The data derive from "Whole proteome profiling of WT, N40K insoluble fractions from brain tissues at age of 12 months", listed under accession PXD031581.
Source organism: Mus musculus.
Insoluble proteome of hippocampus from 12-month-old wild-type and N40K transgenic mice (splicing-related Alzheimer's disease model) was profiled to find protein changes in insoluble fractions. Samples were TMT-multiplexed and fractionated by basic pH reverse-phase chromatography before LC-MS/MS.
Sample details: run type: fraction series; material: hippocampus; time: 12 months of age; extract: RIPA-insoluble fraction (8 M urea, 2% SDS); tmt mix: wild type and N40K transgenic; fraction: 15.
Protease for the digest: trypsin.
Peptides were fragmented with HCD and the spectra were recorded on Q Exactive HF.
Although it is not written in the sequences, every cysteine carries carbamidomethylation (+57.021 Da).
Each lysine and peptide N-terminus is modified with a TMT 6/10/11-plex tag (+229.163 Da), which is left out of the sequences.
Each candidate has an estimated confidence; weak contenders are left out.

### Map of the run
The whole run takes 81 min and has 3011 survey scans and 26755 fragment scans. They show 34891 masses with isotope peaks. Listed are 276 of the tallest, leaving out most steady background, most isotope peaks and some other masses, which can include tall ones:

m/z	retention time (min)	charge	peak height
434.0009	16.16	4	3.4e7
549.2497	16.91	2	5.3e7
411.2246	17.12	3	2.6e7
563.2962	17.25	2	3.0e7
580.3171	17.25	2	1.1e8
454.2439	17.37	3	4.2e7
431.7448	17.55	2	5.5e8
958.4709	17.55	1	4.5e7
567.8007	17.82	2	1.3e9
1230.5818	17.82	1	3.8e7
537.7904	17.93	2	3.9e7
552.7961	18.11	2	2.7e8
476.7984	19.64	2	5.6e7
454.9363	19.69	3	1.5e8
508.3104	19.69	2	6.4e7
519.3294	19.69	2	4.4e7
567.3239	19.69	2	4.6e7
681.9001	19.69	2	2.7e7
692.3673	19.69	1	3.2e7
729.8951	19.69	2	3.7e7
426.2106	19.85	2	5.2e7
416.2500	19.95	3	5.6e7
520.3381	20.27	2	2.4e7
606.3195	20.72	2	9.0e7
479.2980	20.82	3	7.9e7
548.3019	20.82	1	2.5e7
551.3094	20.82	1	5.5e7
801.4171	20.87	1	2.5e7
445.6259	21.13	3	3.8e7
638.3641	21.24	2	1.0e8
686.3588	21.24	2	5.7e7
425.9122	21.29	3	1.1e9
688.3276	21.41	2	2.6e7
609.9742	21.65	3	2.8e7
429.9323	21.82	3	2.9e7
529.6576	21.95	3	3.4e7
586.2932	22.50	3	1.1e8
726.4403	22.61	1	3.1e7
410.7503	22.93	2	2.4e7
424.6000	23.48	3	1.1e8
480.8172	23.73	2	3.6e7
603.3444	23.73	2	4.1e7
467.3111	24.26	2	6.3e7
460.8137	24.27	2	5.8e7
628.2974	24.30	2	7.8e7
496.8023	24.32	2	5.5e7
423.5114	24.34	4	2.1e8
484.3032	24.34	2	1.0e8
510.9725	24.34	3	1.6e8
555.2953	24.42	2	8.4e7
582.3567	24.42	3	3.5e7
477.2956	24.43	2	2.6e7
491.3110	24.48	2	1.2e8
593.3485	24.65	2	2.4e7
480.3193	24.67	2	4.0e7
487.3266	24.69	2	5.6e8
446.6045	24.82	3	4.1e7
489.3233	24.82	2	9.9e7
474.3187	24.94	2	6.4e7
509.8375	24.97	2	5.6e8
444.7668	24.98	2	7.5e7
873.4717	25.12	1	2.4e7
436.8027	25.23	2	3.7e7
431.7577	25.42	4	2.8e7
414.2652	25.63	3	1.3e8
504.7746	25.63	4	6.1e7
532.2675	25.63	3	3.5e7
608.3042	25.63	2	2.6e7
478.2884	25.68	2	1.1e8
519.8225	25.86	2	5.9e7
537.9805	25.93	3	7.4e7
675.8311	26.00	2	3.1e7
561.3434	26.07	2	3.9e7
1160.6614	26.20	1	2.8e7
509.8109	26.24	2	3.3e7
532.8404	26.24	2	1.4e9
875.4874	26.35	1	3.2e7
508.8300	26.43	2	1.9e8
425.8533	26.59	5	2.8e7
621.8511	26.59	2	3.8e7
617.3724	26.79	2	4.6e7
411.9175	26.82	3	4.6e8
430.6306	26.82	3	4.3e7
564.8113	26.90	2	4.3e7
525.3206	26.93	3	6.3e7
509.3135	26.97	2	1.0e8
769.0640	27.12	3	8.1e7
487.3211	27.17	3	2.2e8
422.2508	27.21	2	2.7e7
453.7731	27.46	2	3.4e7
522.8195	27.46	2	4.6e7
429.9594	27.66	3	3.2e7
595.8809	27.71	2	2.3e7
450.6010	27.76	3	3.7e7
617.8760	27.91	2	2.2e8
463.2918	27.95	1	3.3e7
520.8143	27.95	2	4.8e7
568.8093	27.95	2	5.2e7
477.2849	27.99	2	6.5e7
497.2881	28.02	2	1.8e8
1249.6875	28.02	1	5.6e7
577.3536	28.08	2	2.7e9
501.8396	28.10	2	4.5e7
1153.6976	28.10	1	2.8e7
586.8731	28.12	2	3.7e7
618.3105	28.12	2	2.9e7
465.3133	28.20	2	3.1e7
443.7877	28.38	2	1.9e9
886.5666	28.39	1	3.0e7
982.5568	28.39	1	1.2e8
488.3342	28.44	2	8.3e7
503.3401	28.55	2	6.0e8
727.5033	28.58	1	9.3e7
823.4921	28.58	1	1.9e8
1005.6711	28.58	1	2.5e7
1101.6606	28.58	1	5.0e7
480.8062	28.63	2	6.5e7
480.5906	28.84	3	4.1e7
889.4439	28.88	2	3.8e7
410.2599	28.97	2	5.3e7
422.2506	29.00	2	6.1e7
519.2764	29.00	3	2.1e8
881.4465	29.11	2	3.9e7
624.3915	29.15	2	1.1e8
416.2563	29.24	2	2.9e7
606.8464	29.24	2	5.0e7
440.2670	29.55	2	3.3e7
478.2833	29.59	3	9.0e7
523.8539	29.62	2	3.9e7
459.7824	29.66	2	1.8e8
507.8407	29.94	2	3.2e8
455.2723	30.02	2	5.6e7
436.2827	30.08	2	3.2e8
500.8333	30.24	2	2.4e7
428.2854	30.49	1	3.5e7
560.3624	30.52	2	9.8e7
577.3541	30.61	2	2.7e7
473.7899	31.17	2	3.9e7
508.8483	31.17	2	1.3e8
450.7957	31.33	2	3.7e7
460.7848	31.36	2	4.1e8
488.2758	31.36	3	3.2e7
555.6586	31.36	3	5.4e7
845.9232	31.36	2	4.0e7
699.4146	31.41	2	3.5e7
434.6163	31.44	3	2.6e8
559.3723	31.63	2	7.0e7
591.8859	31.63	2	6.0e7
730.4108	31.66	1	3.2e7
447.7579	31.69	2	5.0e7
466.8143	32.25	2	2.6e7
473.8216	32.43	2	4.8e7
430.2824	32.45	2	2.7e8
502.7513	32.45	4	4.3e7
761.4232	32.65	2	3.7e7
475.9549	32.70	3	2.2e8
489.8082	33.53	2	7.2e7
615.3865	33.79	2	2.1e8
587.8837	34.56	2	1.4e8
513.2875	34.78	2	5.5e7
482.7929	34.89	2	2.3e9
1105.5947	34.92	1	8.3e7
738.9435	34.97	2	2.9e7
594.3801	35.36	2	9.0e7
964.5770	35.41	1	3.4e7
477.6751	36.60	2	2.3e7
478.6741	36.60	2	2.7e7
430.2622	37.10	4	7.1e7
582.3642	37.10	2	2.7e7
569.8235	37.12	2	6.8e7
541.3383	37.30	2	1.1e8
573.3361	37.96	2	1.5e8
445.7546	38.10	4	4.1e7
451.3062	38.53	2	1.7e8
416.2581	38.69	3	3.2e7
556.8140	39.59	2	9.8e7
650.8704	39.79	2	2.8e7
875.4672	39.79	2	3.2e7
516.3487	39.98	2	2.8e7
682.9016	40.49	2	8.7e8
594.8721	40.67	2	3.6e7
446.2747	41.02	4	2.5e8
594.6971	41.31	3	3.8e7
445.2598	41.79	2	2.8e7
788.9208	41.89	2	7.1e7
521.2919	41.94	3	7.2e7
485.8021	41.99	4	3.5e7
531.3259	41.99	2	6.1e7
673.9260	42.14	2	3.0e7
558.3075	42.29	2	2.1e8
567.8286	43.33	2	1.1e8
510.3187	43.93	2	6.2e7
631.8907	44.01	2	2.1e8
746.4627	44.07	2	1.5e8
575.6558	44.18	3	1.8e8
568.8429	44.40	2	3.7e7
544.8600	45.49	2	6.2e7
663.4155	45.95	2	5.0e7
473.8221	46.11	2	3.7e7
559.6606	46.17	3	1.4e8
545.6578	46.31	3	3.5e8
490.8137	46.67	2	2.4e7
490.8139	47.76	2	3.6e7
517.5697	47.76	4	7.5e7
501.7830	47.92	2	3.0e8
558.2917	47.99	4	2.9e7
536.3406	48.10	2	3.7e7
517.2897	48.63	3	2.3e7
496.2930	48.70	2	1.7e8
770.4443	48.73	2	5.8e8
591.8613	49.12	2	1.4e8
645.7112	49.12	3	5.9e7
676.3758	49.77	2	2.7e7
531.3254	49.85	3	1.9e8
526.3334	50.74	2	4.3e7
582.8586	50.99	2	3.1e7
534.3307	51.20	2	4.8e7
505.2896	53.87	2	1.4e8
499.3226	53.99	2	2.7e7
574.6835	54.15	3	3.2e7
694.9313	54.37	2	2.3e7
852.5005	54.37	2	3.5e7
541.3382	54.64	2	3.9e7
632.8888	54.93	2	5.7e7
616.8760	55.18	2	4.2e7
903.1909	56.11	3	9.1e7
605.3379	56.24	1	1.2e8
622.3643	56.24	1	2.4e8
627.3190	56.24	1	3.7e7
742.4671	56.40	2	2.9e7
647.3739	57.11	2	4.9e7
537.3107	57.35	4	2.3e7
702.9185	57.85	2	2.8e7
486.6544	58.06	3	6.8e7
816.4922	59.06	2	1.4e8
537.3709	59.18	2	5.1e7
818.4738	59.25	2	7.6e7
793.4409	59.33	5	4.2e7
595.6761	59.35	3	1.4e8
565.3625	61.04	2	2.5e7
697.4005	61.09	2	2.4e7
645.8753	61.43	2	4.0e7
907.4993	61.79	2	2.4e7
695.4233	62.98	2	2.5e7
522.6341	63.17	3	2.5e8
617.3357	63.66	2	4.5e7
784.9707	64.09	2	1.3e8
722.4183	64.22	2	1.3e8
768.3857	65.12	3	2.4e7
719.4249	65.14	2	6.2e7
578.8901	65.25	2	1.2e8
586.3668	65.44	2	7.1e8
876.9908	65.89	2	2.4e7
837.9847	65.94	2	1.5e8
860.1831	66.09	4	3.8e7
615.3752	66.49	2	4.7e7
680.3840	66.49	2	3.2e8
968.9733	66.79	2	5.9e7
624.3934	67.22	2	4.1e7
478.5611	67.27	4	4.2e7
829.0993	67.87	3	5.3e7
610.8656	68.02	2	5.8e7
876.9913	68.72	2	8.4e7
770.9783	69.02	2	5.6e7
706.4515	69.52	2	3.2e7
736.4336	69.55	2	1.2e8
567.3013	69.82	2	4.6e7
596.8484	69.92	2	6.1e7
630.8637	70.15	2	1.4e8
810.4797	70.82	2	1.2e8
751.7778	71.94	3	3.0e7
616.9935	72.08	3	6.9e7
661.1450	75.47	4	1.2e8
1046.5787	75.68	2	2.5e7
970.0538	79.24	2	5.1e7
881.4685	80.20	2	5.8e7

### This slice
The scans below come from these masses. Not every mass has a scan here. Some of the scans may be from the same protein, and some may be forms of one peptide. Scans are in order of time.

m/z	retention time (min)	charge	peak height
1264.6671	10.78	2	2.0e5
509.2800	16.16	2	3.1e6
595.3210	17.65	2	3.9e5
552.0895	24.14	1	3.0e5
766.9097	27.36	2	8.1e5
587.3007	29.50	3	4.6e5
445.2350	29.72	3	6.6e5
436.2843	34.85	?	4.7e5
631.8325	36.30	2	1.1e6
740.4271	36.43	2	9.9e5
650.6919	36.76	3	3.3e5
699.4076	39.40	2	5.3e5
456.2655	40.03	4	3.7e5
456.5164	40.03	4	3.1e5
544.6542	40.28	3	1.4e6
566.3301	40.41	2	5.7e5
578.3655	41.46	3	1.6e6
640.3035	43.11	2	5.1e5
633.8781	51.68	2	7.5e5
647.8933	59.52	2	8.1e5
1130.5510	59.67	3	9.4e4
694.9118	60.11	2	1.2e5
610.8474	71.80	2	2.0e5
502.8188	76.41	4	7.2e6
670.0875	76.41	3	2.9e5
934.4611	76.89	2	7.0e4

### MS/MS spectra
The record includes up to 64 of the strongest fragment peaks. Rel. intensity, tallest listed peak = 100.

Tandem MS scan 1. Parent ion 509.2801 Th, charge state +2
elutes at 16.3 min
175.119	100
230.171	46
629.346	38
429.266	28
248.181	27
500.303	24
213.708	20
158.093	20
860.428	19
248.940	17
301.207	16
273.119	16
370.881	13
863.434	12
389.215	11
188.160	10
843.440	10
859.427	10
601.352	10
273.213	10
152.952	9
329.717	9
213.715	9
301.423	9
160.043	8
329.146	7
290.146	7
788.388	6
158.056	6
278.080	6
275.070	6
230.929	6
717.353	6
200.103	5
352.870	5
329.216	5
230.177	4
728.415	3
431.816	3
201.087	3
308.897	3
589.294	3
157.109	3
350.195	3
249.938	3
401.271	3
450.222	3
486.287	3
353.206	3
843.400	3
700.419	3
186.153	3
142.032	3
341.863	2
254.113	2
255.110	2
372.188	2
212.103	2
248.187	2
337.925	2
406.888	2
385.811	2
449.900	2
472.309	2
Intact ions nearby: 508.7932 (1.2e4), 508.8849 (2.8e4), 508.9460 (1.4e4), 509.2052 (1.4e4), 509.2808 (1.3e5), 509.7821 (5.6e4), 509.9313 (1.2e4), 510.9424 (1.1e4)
Shortlist:
1) AQAEVDR (prob. 98%)
From: ERC protein 2 (Erc2, Q6PH08)
Fragment ions: {"y1": 175.119, "cleaved tag": 230.171, "b4": 629.346, "b2": 429.266, "b3": 500.303, "y1-NH3": 158.093, "b1": 301.207, "y2-NH3": 273.119, "y3": 389.215, "b6": 843.440, "a4": 601.352, "a1": 273.213, "internal QAE": 329.146, "y2": 290.146, "y6": 717.353, "internal QA": 200.103, "b5": 728.415, "internal AE": 201.087, "y5": 589.294, "y1-H2O": 157.109, "a2": 401.271, "a5": 700.419, "y3-NH3": 372.188, "a3": 472.309}

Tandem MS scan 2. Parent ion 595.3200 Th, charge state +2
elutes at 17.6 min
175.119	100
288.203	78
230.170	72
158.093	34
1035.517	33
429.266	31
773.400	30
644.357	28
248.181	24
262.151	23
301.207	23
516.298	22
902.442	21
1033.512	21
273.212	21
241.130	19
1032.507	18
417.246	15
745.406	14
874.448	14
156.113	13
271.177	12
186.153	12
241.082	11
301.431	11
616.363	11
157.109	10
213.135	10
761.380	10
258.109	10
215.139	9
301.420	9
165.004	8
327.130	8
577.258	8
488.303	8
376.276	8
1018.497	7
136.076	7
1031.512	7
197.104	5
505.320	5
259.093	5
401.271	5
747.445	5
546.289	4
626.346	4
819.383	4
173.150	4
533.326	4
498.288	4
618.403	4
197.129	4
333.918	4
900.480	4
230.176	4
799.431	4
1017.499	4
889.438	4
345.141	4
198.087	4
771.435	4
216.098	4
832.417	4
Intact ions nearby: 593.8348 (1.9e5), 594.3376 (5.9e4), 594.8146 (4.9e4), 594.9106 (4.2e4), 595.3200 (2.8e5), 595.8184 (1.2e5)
Shortlist:
1) AQSQEEIR (prob. 90%)
From: Pericentrin (Pcnt, P48725)
Fragment ions: {"y1": 175.119, "y2": 288.203, "cleaved tag": 230.170, "y1-NH3": 158.093, "b2": 429.266, "b5": 773.400, "b4": 644.357, "b1": 301.207, "b3": 516.298, "b6": 902.442, "a1": 273.212, "y3": 417.246, "a5": 745.406, "a6": 874.448, "y2-NH3": 271.177, "internal EE-H2O": 241.082, "a4": 616.363, "y1-H2O": 157.109, "y6": 761.380, "internal QE": 258.109, "internal SQE-H2O": 327.130, "a3": 488.303, "internal EE": 259.093, "a2": 401.271, "y4": 546.289, "b4-H2O": 626.346, "b3-H2O": 498.288, "y7": 889.438, "internal SQE": 345.141, "internal QS-H2O": 198.087, "internal QS": 216.098}

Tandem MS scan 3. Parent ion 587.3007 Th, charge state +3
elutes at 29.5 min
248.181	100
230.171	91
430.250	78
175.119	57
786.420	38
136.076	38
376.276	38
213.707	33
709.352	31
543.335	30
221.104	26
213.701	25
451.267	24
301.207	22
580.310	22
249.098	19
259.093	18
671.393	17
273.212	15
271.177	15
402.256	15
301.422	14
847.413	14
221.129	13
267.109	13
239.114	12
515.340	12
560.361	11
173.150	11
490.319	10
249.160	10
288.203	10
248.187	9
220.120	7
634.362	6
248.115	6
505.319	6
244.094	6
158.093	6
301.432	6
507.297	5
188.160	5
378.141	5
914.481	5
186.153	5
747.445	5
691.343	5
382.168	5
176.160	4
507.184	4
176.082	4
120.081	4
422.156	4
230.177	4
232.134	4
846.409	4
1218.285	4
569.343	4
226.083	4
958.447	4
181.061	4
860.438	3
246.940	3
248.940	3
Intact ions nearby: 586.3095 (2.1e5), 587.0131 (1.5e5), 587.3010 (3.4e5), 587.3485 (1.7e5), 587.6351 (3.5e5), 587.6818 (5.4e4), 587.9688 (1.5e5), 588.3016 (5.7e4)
Shortlist:
1) AEIQDQHEEYIR (prob. 99%)
From: Kinesin-like protein KIF3C (Kif3c, O35066)
Fragment ions: {"cleaved tag": 230.171, "b2": 430.250, "y1": 175.119, "b5": 786.420, "imm(Y)": 136.076, "y5": 709.352, "b3": 543.335, "y3": 451.267, "b1": 301.207, "y4": 580.310, "internal HE-H2O": 249.098, "internal EE": 259.093, "b4": 671.393, "a1": 273.212, "y2-NH3": 271.177, "a2": 402.256, "internal HE": 267.109, "internal HE-CO": 239.114, "a3": 515.340, "y2": 288.203, "internal QD": 244.094, "y1-NH3": 158.093, "b6": 914.481, "y5-H2O": 691.343, "internal EEY": 422.156, "y6": 846.409}

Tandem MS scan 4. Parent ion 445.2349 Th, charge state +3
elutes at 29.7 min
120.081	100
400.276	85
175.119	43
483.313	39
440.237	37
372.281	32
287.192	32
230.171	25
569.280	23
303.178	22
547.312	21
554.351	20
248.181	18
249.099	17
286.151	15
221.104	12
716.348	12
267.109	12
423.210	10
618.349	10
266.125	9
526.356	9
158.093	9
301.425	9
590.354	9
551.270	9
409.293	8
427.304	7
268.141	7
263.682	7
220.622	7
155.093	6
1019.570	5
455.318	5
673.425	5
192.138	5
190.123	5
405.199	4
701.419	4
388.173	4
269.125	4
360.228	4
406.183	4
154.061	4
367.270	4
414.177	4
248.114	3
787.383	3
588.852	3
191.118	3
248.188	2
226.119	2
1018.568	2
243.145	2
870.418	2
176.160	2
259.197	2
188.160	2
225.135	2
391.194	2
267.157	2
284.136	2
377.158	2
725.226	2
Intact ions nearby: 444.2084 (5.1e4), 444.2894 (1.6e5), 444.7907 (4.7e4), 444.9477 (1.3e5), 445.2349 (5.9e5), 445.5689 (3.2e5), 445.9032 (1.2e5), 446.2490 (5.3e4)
Shortlist:
1) GLM[Oxidation]AFEHQR (prob. 99%)
From: Neutral alpha-glucosidase AB (Ganab, Q8BHN3)
Fragment ions: {"imm(F)": 120.081, "b2": 400.276, "y1": 175.119, "b3-CH4SO": 483.313, "y3": 440.237, "a2": 372.281, "b1": 287.192, "cleaved tag": 230.171, "y4": 569.280, "y2": 303.178, "b3": 547.312, "b4-CH4SO": 554.351, "internal EH-H2O": 249.099, "y2-NH3": 286.151, "y5": 716.348, "internal EH": 267.109, "y3-NH3": 423.210, "b4": 618.349, "internal HQ": 266.125, "y1-NH3": 158.093, "a4": 590.354, "y4-H2O": 551.270, "y3^2": 220.622, "b5-CH4SO": 701.419, "internal FEH": 414.177, "y6": 787.383, "y7-CH4SO": 870.418, "a1": 259.197}

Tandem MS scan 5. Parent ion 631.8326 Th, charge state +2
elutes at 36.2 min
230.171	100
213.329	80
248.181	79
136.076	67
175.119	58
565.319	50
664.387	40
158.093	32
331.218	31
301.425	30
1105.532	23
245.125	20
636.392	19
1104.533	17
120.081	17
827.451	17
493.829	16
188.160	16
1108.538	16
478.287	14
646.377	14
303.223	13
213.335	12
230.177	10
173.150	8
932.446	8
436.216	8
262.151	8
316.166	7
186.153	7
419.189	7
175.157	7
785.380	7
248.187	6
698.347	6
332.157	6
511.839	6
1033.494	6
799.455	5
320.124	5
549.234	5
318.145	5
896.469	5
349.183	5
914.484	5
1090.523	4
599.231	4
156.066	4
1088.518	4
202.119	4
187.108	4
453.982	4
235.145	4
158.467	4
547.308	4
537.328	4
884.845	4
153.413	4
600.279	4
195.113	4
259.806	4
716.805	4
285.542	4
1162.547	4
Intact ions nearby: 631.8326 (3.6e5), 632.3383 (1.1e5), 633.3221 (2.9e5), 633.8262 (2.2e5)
Shortlist:
1) TFSVYSSSR (prob. 99%)
From: Vacuolar protein sorting-associated protein 51 homolog (Vps51, Q3UVL4)
Fragment ions: {"cleaved tag": 230.171, "imm(Y)": 136.076, "y1": 175.119, "b3": 565.319, "b4": 664.387, "y1-NH3": 158.093, "b1": 331.218, "y2-NH3": 245.125, "a4": 636.392, "imm(F)": 120.081, "b5": 827.451, "b2": 478.287, "b4-H2O": 646.377, "a1": 303.223, "y8": 932.446, "y4": 436.216, "y2": 262.151, "y4-NH3": 419.189, "y7": 785.380, "y6": 698.347, "y3-NH3": 332.157, "a5": 799.455, "b6-H2O": 896.469, "y3": 349.183, "b6": 914.484, "internal SV": 187.108, "b3-H2O": 547.308, "a3": 537.328}

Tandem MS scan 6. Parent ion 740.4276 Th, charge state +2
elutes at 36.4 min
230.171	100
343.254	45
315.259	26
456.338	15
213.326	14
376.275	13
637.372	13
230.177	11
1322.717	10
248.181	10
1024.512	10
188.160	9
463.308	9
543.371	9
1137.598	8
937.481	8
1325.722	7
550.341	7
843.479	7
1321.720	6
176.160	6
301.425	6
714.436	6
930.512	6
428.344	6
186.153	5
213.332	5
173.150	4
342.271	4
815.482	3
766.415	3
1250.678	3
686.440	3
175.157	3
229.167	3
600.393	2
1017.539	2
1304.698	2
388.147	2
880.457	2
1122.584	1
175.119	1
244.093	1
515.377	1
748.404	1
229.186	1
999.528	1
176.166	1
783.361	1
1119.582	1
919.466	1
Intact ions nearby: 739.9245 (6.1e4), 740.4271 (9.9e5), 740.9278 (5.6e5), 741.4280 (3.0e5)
Shortlist:
1) LLSGNESSSK (prob. 99%)
From: Protein FAM133B (Fam133b, Q9CVI2)
Fragment ions: {"cleaved tag": 230.171, "b1": 343.254, "a1": 315.259, "b2": 456.338, "y1": 376.275, "y4": 637.372, "y8": 1024.512, "y2": 463.308, "b3": 543.371, "y9": 1137.598, "y7": 937.481, "y3": 550.341, "b6": 843.479, "b5": 714.436, "b7": 930.512, "a2": 428.344, "a6": 815.482, "y5": 766.415, "a5": 686.440, "b4": 600.393, "b8": 1017.539, "internal SGNE": 388.147, "y6": 880.457, "internal NE": 244.093, "a3": 515.377, "y5-H2O": 748.404, "b8-H2O": 999.528, "y9-H2O": 1119.582, "y7-H2O": 919.466}

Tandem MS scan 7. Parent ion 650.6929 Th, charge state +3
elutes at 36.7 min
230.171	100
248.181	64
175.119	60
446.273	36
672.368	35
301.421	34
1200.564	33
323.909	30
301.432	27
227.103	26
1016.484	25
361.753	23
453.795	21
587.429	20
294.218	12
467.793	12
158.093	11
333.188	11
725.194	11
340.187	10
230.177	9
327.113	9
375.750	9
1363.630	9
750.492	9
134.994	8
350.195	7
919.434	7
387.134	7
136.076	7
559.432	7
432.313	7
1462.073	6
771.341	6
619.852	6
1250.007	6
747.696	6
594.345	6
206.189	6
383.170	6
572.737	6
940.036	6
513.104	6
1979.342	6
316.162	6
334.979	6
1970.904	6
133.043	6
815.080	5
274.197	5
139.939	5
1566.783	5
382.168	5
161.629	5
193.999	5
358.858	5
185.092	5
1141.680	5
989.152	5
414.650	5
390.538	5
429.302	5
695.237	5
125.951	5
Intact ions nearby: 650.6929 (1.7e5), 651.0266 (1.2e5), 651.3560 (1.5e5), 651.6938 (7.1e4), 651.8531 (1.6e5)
Shortlist:
1) KYPSPSCPEIASR (prob. 99%)
From: Centrosome-associated protein ALMS1 (Alms1, Q8K4E0)
Fragment ions: {"cleaved tag": 230.171, "y1": 175.119, "y4": 446.273, "y6": 672.368, "y11": 1200.564, "y9": 1016.484, "b1": 587.429, "b1^2": 294.218, "b4^2": 467.793, "y1-NH3": 158.093, "y3": 333.188, "internal PEI": 340.187, "b2^2": 375.750, "y12": 1363.630, "b2": 750.492, "y8": 919.434, "internal CPE": 387.134, "imm(Y)": 136.076, "a1": 559.432, "y3-NH3": 316.162, "imm(C(cam))": 133.043}

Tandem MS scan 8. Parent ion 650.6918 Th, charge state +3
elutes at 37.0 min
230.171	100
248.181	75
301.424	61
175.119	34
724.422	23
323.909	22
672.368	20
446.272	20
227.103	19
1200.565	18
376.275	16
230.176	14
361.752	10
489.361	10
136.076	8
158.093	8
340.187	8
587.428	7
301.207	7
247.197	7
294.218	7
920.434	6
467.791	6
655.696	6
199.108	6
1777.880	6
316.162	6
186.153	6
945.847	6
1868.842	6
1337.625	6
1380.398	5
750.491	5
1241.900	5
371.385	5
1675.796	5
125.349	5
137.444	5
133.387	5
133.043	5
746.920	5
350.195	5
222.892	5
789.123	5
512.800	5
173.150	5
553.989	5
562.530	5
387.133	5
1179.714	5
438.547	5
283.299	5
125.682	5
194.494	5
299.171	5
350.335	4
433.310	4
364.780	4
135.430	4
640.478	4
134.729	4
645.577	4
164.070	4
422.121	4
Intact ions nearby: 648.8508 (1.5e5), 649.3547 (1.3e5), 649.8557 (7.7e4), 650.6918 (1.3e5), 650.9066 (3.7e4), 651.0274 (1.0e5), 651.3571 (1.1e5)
Same precursor as scan 7 and at about the same time. Shared peaks include that scan's b1, b1^2, b2, b4^2, y1, y4, y6 and y11.
Shortlist:
1) KYPSPSCPEIASR (prob. 98%)
From: Centrosome-associated protein ALMS1 (Alms1, Q8K4E0)
Fragment ions: {"cleaved tag": 230.171, "y1": 175.119, "y6": 672.368, "y4": 446.272, "y11": 1200.565, "imm(Y)": 136.076, "y1-NH3": 158.093, "b1": 587.428, "b1^2": 294.218, "b4^2": 467.791, "y3-NH3": 316.162, "b2": 750.491, "imm(C(cam))": 133.043}

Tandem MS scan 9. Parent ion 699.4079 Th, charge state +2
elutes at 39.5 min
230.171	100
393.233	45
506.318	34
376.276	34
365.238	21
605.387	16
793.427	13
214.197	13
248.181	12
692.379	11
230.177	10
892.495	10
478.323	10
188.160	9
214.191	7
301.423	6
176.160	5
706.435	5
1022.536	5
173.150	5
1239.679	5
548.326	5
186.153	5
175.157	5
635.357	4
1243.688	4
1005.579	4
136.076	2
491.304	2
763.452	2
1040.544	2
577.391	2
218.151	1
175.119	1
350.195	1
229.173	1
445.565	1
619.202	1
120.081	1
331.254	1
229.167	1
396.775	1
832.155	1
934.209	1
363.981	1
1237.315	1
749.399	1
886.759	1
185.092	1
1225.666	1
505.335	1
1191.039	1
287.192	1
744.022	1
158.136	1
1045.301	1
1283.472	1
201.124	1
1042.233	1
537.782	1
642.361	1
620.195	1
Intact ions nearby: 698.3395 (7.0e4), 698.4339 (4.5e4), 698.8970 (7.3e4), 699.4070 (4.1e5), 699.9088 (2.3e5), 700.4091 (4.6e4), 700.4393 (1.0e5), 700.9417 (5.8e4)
Shortlist:
1) YIVTGSGDK (prob. 99%)
From: Transducin-like enhancer protein 1 (Tle1, Q62440) (or a close relative)
Fragment ions: {"cleaved tag": 230.171, "b1": 393.233, "b2": 506.318, "y1": 376.276, "a1": 365.238, "b3": 605.387, "y6": 793.427, "y5": 692.379, "y7": 892.495, "a2": 478.323, "b4": 706.435, "b8": 1022.536, "y3": 548.326, "y4": 635.357, "y8": 1005.579, "imm(Y)": 136.076, "y2": 491.304, "b5": 763.452, "a3": 577.391, "internal VT": 201.124}

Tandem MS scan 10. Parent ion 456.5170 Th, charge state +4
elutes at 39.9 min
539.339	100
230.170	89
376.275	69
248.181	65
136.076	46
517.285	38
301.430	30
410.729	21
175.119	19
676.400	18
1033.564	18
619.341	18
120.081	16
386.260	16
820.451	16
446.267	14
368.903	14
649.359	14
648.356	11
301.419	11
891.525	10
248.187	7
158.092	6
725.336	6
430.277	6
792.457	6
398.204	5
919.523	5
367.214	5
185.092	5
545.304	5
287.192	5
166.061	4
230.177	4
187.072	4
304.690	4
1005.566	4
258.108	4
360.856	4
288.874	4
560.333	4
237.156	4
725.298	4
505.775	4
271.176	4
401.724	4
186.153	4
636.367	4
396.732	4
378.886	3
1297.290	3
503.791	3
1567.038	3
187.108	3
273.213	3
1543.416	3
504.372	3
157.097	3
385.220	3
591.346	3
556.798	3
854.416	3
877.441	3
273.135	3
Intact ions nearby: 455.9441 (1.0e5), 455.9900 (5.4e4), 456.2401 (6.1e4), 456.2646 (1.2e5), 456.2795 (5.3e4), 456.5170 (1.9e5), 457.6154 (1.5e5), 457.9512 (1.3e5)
Shortlist:
1) RSYPSVNIHYK with an M+1 precursor (prob. 99%)
From: C-Jun-amino-terminal kinase-interacting protein 3 (Mapk8ip3, Q9ESN9)
Fragment ions: {"y2": 539.339, "cleaved tag": 230.170, "y1": 376.275, "imm(Y)": 136.076, "b7^2": 517.285, "b5^2": 410.729, "y3": 676.400, "b7": 1033.564, "b3-NH3": 619.341, "b5": 820.451, "a6": 891.525, "a5": 792.457, "internal PSVN": 398.204, "b6": 919.523, "b4^2": 367.214, "internal PS": 185.092, "a7": 1005.566, "b2^2": 237.156, "b5-H2O^2": 401.724, "b3": 636.367, "internal SV": 187.108, "internal PS-CO": 157.097}

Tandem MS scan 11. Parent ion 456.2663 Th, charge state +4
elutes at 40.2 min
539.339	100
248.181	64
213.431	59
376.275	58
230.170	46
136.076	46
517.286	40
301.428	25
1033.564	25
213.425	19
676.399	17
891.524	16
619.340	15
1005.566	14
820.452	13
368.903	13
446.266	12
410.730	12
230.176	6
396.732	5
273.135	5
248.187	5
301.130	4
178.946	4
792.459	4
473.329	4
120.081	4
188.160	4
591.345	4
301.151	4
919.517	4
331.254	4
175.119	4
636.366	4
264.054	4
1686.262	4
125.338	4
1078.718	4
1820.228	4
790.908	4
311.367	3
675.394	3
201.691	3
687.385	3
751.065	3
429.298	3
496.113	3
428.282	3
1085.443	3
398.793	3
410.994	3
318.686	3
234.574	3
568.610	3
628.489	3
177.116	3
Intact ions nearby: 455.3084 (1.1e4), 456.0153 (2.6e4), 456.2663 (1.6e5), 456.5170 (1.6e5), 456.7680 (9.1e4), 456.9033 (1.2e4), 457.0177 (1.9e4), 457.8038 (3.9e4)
Shortlist:
1) RSYPSVNIHYK (prob. 99%)
From: C-Jun-amino-terminal kinase-interacting protein 3 (Mapk8ip3, Q9ESN9)
Fragment ions: {"y2": 539.339, "y1": 376.275, "cleaved tag": 230.170, "imm(Y)": 136.076, "b7^2": 517.286, "b7": 1033.564, "y3": 676.399, "a6": 891.524, "b3-NH3": 619.340, "a7": 1005.566, "b5": 820.452, "b5^2": 410.730, "internal HY-CO": 273.135, "internal HY": 301.130, "a5": 792.459, "internal SVN": 301.151, "b6": 919.517, "b3": 636.366, "b3^2": 318.686}

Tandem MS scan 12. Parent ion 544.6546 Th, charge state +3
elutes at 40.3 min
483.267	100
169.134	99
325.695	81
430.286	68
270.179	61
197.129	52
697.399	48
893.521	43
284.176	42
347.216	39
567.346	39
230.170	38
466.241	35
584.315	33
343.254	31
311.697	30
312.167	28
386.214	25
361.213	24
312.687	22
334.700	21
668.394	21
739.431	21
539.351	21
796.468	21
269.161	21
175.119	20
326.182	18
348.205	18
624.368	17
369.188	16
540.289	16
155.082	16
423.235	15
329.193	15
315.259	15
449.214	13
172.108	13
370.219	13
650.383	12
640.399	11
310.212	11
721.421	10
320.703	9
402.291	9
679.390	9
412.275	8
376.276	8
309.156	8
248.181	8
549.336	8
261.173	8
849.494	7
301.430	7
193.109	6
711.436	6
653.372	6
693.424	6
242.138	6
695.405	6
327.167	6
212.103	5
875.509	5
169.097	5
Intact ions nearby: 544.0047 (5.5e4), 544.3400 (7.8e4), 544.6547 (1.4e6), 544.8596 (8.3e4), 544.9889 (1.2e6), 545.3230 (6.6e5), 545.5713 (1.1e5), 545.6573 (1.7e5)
Shortlist:
1) LSHTAPVLTPGPGR (prob. 99%)
From: Ciliary microtubule associated protein 1B (Cimap1b, Q5M8M2)
Fragment ions: {"y5": 483.267, "internal PV-CO": 169.134, "b4-H2O^2": 325.695, "b2": 430.286, "internal PV": 197.129, "y7": 697.399, "y9": 893.521, "b3^2": 284.176, "b3": 567.346, "cleaved tag": 230.170, "y5-NH3": 466.241, "y6": 584.315, "b1": 343.254, "y3-NH3": 312.167, "y4": 386.214, "b5-H2O^2": 361.213, "b4^2": 334.700, "b4": 668.394, "b5": 739.431, "a3": 539.351, "y8": 796.468, "y1": 175.119, "y4-NH3": 369.188, "internal PG": 155.082, "y3": 329.193, "a1": 315.259, "b5^2": 370.219, "b4-H2O": 650.383, "a4": 640.399, "internal PVL": 310.212, "b5-H2O": 721.421, "a2": 402.291, "y7-H2O": 679.390, "b2-H2O": 412.275, "internal PGPG": 309.156, "b3-H2O": 549.336, "a5": 711.436, "y5^2": 242.138, "internal GPG": 212.103, "y9-H2O": 875.509, "internal AP": 169.097}

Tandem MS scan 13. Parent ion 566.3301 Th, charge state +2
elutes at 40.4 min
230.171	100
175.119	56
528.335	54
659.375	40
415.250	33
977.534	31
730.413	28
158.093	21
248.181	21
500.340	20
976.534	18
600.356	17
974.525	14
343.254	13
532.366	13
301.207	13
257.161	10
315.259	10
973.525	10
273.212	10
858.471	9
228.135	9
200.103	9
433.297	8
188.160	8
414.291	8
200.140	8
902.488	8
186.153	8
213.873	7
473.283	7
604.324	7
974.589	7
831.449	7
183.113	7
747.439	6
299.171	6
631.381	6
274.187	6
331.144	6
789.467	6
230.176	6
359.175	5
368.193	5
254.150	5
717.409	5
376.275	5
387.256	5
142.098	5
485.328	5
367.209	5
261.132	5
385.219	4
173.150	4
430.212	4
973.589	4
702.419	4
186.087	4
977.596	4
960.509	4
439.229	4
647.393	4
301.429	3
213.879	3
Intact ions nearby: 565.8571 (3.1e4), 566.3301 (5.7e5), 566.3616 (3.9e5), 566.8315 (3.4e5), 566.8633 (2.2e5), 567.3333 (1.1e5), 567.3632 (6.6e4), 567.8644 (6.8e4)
Shortlist:
1) ANLMAQVR (prob. 99%)
From: Pericentrin (Pcnt, P48725)
Fragment ions: {"cleaved tag": 230.171, "y1": 175.119, "b3": 528.335, "b4": 659.375, "b2": 415.250, "b5": 730.413, "y1-NH3": 158.093, "a3": 500.340, "b1": 301.207, "y2-NH3": 257.161, "a1": 273.212, "b6": 858.471, "internal NL": 228.135, "internal AQ": 200.103, "internal NL-CO": 200.140, "y4": 473.283, "y5": 604.324, "y7": 831.449, "internal AQV": 299.171, "a4": 631.381, "y2": 274.187, "internal MAQ": 331.144, "internal NLM": 359.175, "y6": 717.409, "a2": 387.256, "y3-NH3": 385.219, "internal NLMA": 430.212, "a5": 702.419}

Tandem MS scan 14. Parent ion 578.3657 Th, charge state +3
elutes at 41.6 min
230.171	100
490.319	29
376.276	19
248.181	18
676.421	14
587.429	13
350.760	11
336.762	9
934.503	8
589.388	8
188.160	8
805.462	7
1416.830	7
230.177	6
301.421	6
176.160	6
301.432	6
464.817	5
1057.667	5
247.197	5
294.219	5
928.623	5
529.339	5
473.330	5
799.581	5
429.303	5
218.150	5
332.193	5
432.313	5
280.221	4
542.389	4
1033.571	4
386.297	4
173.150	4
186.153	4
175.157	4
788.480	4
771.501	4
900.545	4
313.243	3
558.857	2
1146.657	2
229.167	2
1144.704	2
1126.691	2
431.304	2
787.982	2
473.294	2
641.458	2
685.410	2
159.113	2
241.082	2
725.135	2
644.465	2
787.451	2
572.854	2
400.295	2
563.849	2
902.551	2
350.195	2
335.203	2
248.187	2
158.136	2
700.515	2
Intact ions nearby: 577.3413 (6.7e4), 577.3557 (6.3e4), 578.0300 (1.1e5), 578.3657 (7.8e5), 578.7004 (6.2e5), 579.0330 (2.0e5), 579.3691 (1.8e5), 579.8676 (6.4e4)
Shortlist:
1) KLVEESVNK (prob. 99%)
From: R3H domain-containing protein 2 (R3hdm2, Q80TM6)
Fragment ions: {"cleaved tag": 230.171, "y2": 490.319, "y1": 376.276, "y4": 676.421, "b1": 587.429, "b2^2": 350.760, "y6": 934.503, "y3": 589.388, "y5": 805.462, "b4^2": 464.817, "b5": 1057.667, "b1^2": 294.219, "b4": 928.623, "b5^2": 529.339, "b3": 799.581, "y7": 1033.571, "y8": 1146.657, "b6": 1144.704, "b6-H2O": 1126.691, "y2-NH3": 473.294, "y5-H2O": 787.451, "b6^2": 572.854, "b3^2": 400.295, "b6-H2O^2": 563.849, "b2": 700.515}

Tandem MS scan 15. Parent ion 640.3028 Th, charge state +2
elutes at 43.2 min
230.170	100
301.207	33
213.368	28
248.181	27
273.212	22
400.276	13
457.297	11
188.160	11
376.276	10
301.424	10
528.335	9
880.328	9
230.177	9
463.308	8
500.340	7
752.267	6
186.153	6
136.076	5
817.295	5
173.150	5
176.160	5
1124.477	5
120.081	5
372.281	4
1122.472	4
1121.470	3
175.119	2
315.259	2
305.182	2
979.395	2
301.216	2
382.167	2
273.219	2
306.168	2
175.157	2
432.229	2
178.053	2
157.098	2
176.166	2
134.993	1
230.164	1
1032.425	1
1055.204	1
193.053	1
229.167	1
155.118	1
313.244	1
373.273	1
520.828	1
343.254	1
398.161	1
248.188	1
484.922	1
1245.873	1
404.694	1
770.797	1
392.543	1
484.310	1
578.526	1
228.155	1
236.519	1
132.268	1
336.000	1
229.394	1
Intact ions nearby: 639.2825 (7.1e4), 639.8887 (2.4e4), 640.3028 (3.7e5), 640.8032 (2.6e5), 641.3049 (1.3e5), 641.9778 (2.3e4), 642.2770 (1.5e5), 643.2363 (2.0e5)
Shortlist: not identified

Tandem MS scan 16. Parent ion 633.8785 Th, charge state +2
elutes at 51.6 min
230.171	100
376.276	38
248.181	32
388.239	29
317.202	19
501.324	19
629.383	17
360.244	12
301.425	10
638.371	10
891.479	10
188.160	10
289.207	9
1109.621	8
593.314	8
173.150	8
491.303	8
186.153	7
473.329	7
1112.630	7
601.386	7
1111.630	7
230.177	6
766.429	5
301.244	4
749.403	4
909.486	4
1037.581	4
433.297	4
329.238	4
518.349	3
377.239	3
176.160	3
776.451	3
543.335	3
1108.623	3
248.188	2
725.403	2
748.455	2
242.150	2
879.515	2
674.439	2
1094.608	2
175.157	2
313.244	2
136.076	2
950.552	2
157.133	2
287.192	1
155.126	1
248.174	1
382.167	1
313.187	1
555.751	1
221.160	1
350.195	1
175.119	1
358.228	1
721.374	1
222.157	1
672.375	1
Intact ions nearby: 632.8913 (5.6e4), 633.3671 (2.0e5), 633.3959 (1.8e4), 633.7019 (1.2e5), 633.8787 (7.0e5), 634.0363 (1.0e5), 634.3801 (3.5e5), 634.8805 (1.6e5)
Shortlist:
1) SALQFDK (prob. 99%)
From: Rootletin (Crocc, Q8CJ40)
Fragment ions: {"cleaved tag": 230.171, "y1": 376.276, "b2": 388.239, "b1": 317.202, "b3": 501.324, "b4": 629.383, "a2": 360.244, "y3": 638.371, "b6": 891.479, "a1": 289.207, "y2": 491.303, "a3": 473.329, "a4": 601.386, "y4": 766.429, "y4-NH3": 749.403, "b5": 776.451, "a5": 748.455, "internal LQ": 242.150, "y5": 879.515, "y6": 950.552, "internal ALQ": 313.187}

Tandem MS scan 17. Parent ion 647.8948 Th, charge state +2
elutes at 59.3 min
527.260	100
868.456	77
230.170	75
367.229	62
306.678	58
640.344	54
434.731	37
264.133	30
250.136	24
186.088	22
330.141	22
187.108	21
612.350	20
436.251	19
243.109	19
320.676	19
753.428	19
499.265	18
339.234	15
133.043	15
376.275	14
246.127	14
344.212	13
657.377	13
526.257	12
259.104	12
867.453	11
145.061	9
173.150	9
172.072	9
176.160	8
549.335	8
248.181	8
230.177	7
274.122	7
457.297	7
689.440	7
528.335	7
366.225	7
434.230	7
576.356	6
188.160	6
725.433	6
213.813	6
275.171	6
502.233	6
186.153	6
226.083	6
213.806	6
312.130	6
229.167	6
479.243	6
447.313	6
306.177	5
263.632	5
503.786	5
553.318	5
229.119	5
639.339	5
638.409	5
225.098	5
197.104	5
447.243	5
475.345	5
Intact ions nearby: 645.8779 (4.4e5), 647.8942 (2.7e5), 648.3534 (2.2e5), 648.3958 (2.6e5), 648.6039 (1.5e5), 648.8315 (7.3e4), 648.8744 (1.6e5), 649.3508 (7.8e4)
Shortlist:
1) NLAEYVK (prob. 90%)
From: Nuclear RNA export factor 1 (Nxf1, Q99JX7)
Fragment ions: {"cleaved tag": 230.170, "b4-NH3": 640.344, "y1": 376.275, "b1": 344.212, "b4": 657.377, "b2": 457.297, "b3": 528.335, "y3": 638.409, "y2": 475.345}

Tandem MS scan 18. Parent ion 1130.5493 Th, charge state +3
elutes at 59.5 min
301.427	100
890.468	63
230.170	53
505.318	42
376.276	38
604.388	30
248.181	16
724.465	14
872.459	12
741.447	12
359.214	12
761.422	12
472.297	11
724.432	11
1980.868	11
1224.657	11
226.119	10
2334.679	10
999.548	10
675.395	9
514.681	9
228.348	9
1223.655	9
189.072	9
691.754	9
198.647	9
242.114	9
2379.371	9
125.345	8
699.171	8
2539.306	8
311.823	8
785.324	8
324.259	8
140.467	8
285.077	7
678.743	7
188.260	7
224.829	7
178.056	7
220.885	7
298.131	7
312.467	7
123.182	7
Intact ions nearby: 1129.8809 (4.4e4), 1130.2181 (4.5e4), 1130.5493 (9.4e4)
Shortlist: unidentified

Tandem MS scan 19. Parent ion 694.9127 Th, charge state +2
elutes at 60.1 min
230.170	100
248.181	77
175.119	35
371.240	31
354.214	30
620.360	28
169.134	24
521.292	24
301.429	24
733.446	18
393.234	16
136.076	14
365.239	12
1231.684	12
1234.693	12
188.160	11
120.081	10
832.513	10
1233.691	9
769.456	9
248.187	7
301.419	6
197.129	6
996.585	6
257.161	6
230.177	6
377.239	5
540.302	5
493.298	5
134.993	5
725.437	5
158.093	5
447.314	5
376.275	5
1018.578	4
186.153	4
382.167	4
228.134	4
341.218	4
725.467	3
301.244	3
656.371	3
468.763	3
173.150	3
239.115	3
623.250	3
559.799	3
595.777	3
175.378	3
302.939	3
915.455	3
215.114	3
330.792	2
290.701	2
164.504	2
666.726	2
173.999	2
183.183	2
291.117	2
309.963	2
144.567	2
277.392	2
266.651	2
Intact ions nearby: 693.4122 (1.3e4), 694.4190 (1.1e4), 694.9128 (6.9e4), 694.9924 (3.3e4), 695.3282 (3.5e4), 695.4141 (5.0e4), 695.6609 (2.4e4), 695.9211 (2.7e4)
Shortlist:
1) YQVLVGEPVR (prob. 99%)
From: Interleukin-1 receptor accessory protein-like 1 (Il1rapl1, P59823)
Fragment ions: {"cleaved tag": 230.170, "y1": 175.119, "y3": 371.240, "y3-NH3": 354.214, "b3": 620.360, "b2": 521.292, "b4": 733.446, "b1": 393.234, "imm(Y)": 136.076, "a1": 365.239, "b5": 832.513, "y7": 769.456, "y9": 996.585, "y2-NH3": 257.161, "a2": 493.298, "y1-NH3": 158.093, "b7": 1018.578, "internal QVL": 341.218, "y6": 656.371}

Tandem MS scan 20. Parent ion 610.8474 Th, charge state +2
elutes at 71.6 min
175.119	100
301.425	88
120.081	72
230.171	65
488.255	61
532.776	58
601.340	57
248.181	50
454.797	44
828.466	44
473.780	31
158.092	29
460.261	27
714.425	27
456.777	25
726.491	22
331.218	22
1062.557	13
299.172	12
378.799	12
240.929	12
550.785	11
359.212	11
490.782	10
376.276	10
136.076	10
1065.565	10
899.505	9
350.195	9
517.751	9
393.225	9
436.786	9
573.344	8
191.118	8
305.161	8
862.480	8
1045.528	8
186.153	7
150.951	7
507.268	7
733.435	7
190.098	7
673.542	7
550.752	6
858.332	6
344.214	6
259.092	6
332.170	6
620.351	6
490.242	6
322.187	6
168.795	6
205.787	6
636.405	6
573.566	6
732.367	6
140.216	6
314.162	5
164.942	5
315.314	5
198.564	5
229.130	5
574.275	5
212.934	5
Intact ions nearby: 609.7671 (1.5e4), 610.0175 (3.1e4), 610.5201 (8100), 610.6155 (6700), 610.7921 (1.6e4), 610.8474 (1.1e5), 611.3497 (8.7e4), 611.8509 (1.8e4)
Shortlist:
1) EEILNAFR (prob. 99%)
From: RNA binding motif protein 6 (Rbm6, S4R1W5)
Fragment ions: {"y1": 175.119, "imm(F)": 120.081, "cleaved tag": 230.171, "b2": 488.255, "b3": 601.340, "b5": 828.466, "y1-NH3": 158.092, "a2": 460.261, "b4": 714.425, "a1": 331.218, "internal LNA": 299.172, "b1": 359.212, "b6": 899.505, "y3": 393.225, "a3": 573.344, "y2-NH3": 305.161, "y7": 862.480, "y4": 507.268, "y6": 733.435, "y5": 620.351, "y4-NH3": 490.242, "y2": 322.187}

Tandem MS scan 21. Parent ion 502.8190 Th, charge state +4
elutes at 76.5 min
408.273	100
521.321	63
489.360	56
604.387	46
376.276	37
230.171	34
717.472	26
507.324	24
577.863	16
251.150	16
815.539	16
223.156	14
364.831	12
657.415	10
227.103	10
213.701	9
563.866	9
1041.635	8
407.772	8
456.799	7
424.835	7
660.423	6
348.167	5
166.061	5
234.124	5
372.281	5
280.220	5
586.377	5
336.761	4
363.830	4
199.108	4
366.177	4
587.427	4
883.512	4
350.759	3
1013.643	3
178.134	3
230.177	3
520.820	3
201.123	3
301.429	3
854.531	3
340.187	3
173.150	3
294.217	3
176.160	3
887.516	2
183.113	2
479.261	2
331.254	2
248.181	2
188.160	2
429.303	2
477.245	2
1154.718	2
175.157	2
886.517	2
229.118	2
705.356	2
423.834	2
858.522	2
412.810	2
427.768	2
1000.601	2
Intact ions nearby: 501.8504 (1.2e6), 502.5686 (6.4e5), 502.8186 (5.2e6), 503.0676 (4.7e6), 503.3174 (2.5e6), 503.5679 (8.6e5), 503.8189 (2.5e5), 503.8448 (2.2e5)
Shortlist:
1) KLDPELHLDIK (prob. 99%)
From: Interleukin enhancer-binding factor 2 (Ilf2, Q9CXY6)
Fragment ions: {"b3^2": 408.273, "b5^2": 521.321, "y2": 489.360, "y3": 604.387, "y1": 376.276, "cleaved tag": 230.171, "y4": 717.472, "b6^2": 577.863, "internal LH": 251.150, "b3": 815.539, "internal LH-CO": 223.156, "internal PE": 227.103, "b5": 1041.635, "b4^2": 456.799, "y3-H2O": 586.377, "internal PE-CO": 199.108, "internal HLD": 366.177, "b1": 587.427, "b2^2": 350.759, "a5": 1013.643, "internal LD-CO": 201.123, "y5": 854.531, "internal PEL": 340.187, "b1^2": 294.217, "internal LHLD": 479.261, "internal PELH": 477.245, "b6": 1154.718, "internal LD": 229.118, "internal PELHLD": 705.356, "y5^2": 427.768}

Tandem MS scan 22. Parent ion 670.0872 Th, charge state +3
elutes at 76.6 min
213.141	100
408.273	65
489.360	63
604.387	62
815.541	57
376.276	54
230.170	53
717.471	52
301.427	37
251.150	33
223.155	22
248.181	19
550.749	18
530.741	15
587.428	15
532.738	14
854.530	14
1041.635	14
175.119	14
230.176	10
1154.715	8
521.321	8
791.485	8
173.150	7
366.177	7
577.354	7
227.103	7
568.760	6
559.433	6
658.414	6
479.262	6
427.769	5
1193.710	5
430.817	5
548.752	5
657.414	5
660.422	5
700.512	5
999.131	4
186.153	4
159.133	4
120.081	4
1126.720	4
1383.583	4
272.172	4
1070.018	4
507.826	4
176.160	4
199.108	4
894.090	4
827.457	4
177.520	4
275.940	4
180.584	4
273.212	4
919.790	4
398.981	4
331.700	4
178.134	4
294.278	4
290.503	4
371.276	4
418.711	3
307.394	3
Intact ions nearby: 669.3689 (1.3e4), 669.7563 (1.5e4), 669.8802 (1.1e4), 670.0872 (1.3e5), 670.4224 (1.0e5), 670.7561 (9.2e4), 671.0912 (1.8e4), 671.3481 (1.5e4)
Same neutral mass as scan 21, at another charge and at about the same time. Shared peaks include that scan's b5^2, b6, y1, y2, y3, y4, y5 and y5^2.
Shortlist:
1) KLDPELHLDIK (prob. 99%)
From: Interleukin enhancer-binding factor 2 (Ilf2, Q9CXY6)
Fragment ions: {"b3^2": 408.273, "y2": 489.360, "y3": 604.387, "b3": 815.541, "y1": 376.276, "cleaved tag": 230.170, "y4": 717.471, "internal LH": 251.150, "internal LH-CO": 223.155, "b1": 587.428, "y5": 854.530, "b5": 1041.635, "b6": 1154.715, "b5^2": 521.321, "internal HLD": 366.177, "internal PE": 227.103, "a1": 559.433, "internal LHLD": 479.262, "y5^2": 427.769, "y8": 1193.710, "b2": 700.512, "a6": 1126.720, "internal PE-CO": 199.108}

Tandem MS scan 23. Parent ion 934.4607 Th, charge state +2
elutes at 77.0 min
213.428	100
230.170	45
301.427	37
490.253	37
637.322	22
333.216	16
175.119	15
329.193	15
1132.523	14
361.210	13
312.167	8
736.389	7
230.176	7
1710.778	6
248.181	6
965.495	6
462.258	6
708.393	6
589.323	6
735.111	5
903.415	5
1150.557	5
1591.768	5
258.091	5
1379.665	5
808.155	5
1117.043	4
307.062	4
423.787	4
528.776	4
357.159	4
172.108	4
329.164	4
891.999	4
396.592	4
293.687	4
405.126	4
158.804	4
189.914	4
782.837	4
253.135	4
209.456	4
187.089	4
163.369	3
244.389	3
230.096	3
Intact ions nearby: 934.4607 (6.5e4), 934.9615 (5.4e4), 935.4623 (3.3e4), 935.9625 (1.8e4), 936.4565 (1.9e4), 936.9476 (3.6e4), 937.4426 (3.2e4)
Shortlist:
1) MEFVGTAPCVMSPGR (prob. 99%)
From: Serine-rich coiled-coil domain-containing protein 1 (Ccser1, Q8C0C4)
Fragment ions: {"cleaved tag": 230.170, "b2": 490.253, "b3": 637.322, "a1": 333.216, "y1": 175.119, "y3": 329.193, "y11": 1132.523, "b1": 361.210, "y3-NH3": 312.167, "b4": 736.389, "b7": 965.495, "a2": 462.258, "a4": 708.393, "y8": 903.415, "internal PCV": 357.159}

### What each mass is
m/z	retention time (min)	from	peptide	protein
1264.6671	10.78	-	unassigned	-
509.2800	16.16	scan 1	AQAEVDR	Erc2
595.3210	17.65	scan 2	AQSQEEIR	Pcnt
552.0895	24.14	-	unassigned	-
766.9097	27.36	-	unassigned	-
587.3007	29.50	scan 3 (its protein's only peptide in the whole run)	AEIQDQHEEYIR	Kif3c (rests on one peptide)
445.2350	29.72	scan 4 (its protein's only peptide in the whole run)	GLM[Oxidation]AFEHQR	Ganab (rests on one peptide)
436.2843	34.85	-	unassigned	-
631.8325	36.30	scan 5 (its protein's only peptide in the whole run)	TFSVYSSSR	Vps51 (rests on one peptide)
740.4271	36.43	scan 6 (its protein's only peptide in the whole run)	LLSGNESSSK	Fam133b (rests on one peptide)
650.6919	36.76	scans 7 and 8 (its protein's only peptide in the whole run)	KYPSPSCPEIASR	Alms1 (rests on one peptide)
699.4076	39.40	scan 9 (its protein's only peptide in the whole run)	YIVTGSGDK	Tle1 (or a close relative) (rests on one peptide)
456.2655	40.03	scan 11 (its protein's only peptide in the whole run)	RSYPSVNIHYK	Mapk8ip3 (rests on one peptide)
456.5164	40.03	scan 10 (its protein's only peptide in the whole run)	RSYPSVNIHYK with an M+1 precursor	Mapk8ip3 (rests on one peptide)
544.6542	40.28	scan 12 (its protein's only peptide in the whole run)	LSHTAPVLTPGPGR	Cimap1b (rests on one peptide)
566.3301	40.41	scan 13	ANLMAQVR	Pcnt
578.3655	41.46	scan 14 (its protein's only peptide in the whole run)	KLVEESVNK	R3hdm2 (rests on one peptide)
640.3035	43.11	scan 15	unassigned	-
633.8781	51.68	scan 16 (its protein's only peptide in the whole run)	SALQFDK	Crocc (rests on one peptide)
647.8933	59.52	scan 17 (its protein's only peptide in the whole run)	NLAEYVK	Nxf1 (rests on one peptide)
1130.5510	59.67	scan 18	unassigned	-
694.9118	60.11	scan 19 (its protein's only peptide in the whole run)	YQVLVGEPVR	Il1rapl1 (rests on one peptide)
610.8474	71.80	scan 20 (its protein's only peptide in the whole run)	EEILNAFR	Rbm6 (rests on one peptide)
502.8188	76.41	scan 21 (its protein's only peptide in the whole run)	KLDPELHLDIK	Ilf2 (rests on one peptide)
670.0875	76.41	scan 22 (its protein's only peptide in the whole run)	KLDPELHLDIK	Ilf2 (rests on one peptide)
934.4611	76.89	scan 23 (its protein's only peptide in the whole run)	MEFVGTAPCVMSPGR	Ccser1 (rests on one peptide)

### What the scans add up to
- Scans 2 and 13: 2 peptides of Pericentrin (Pcnt, P48725). These scans cover residues 334-341 and 1725-1732 of its 2898 residues.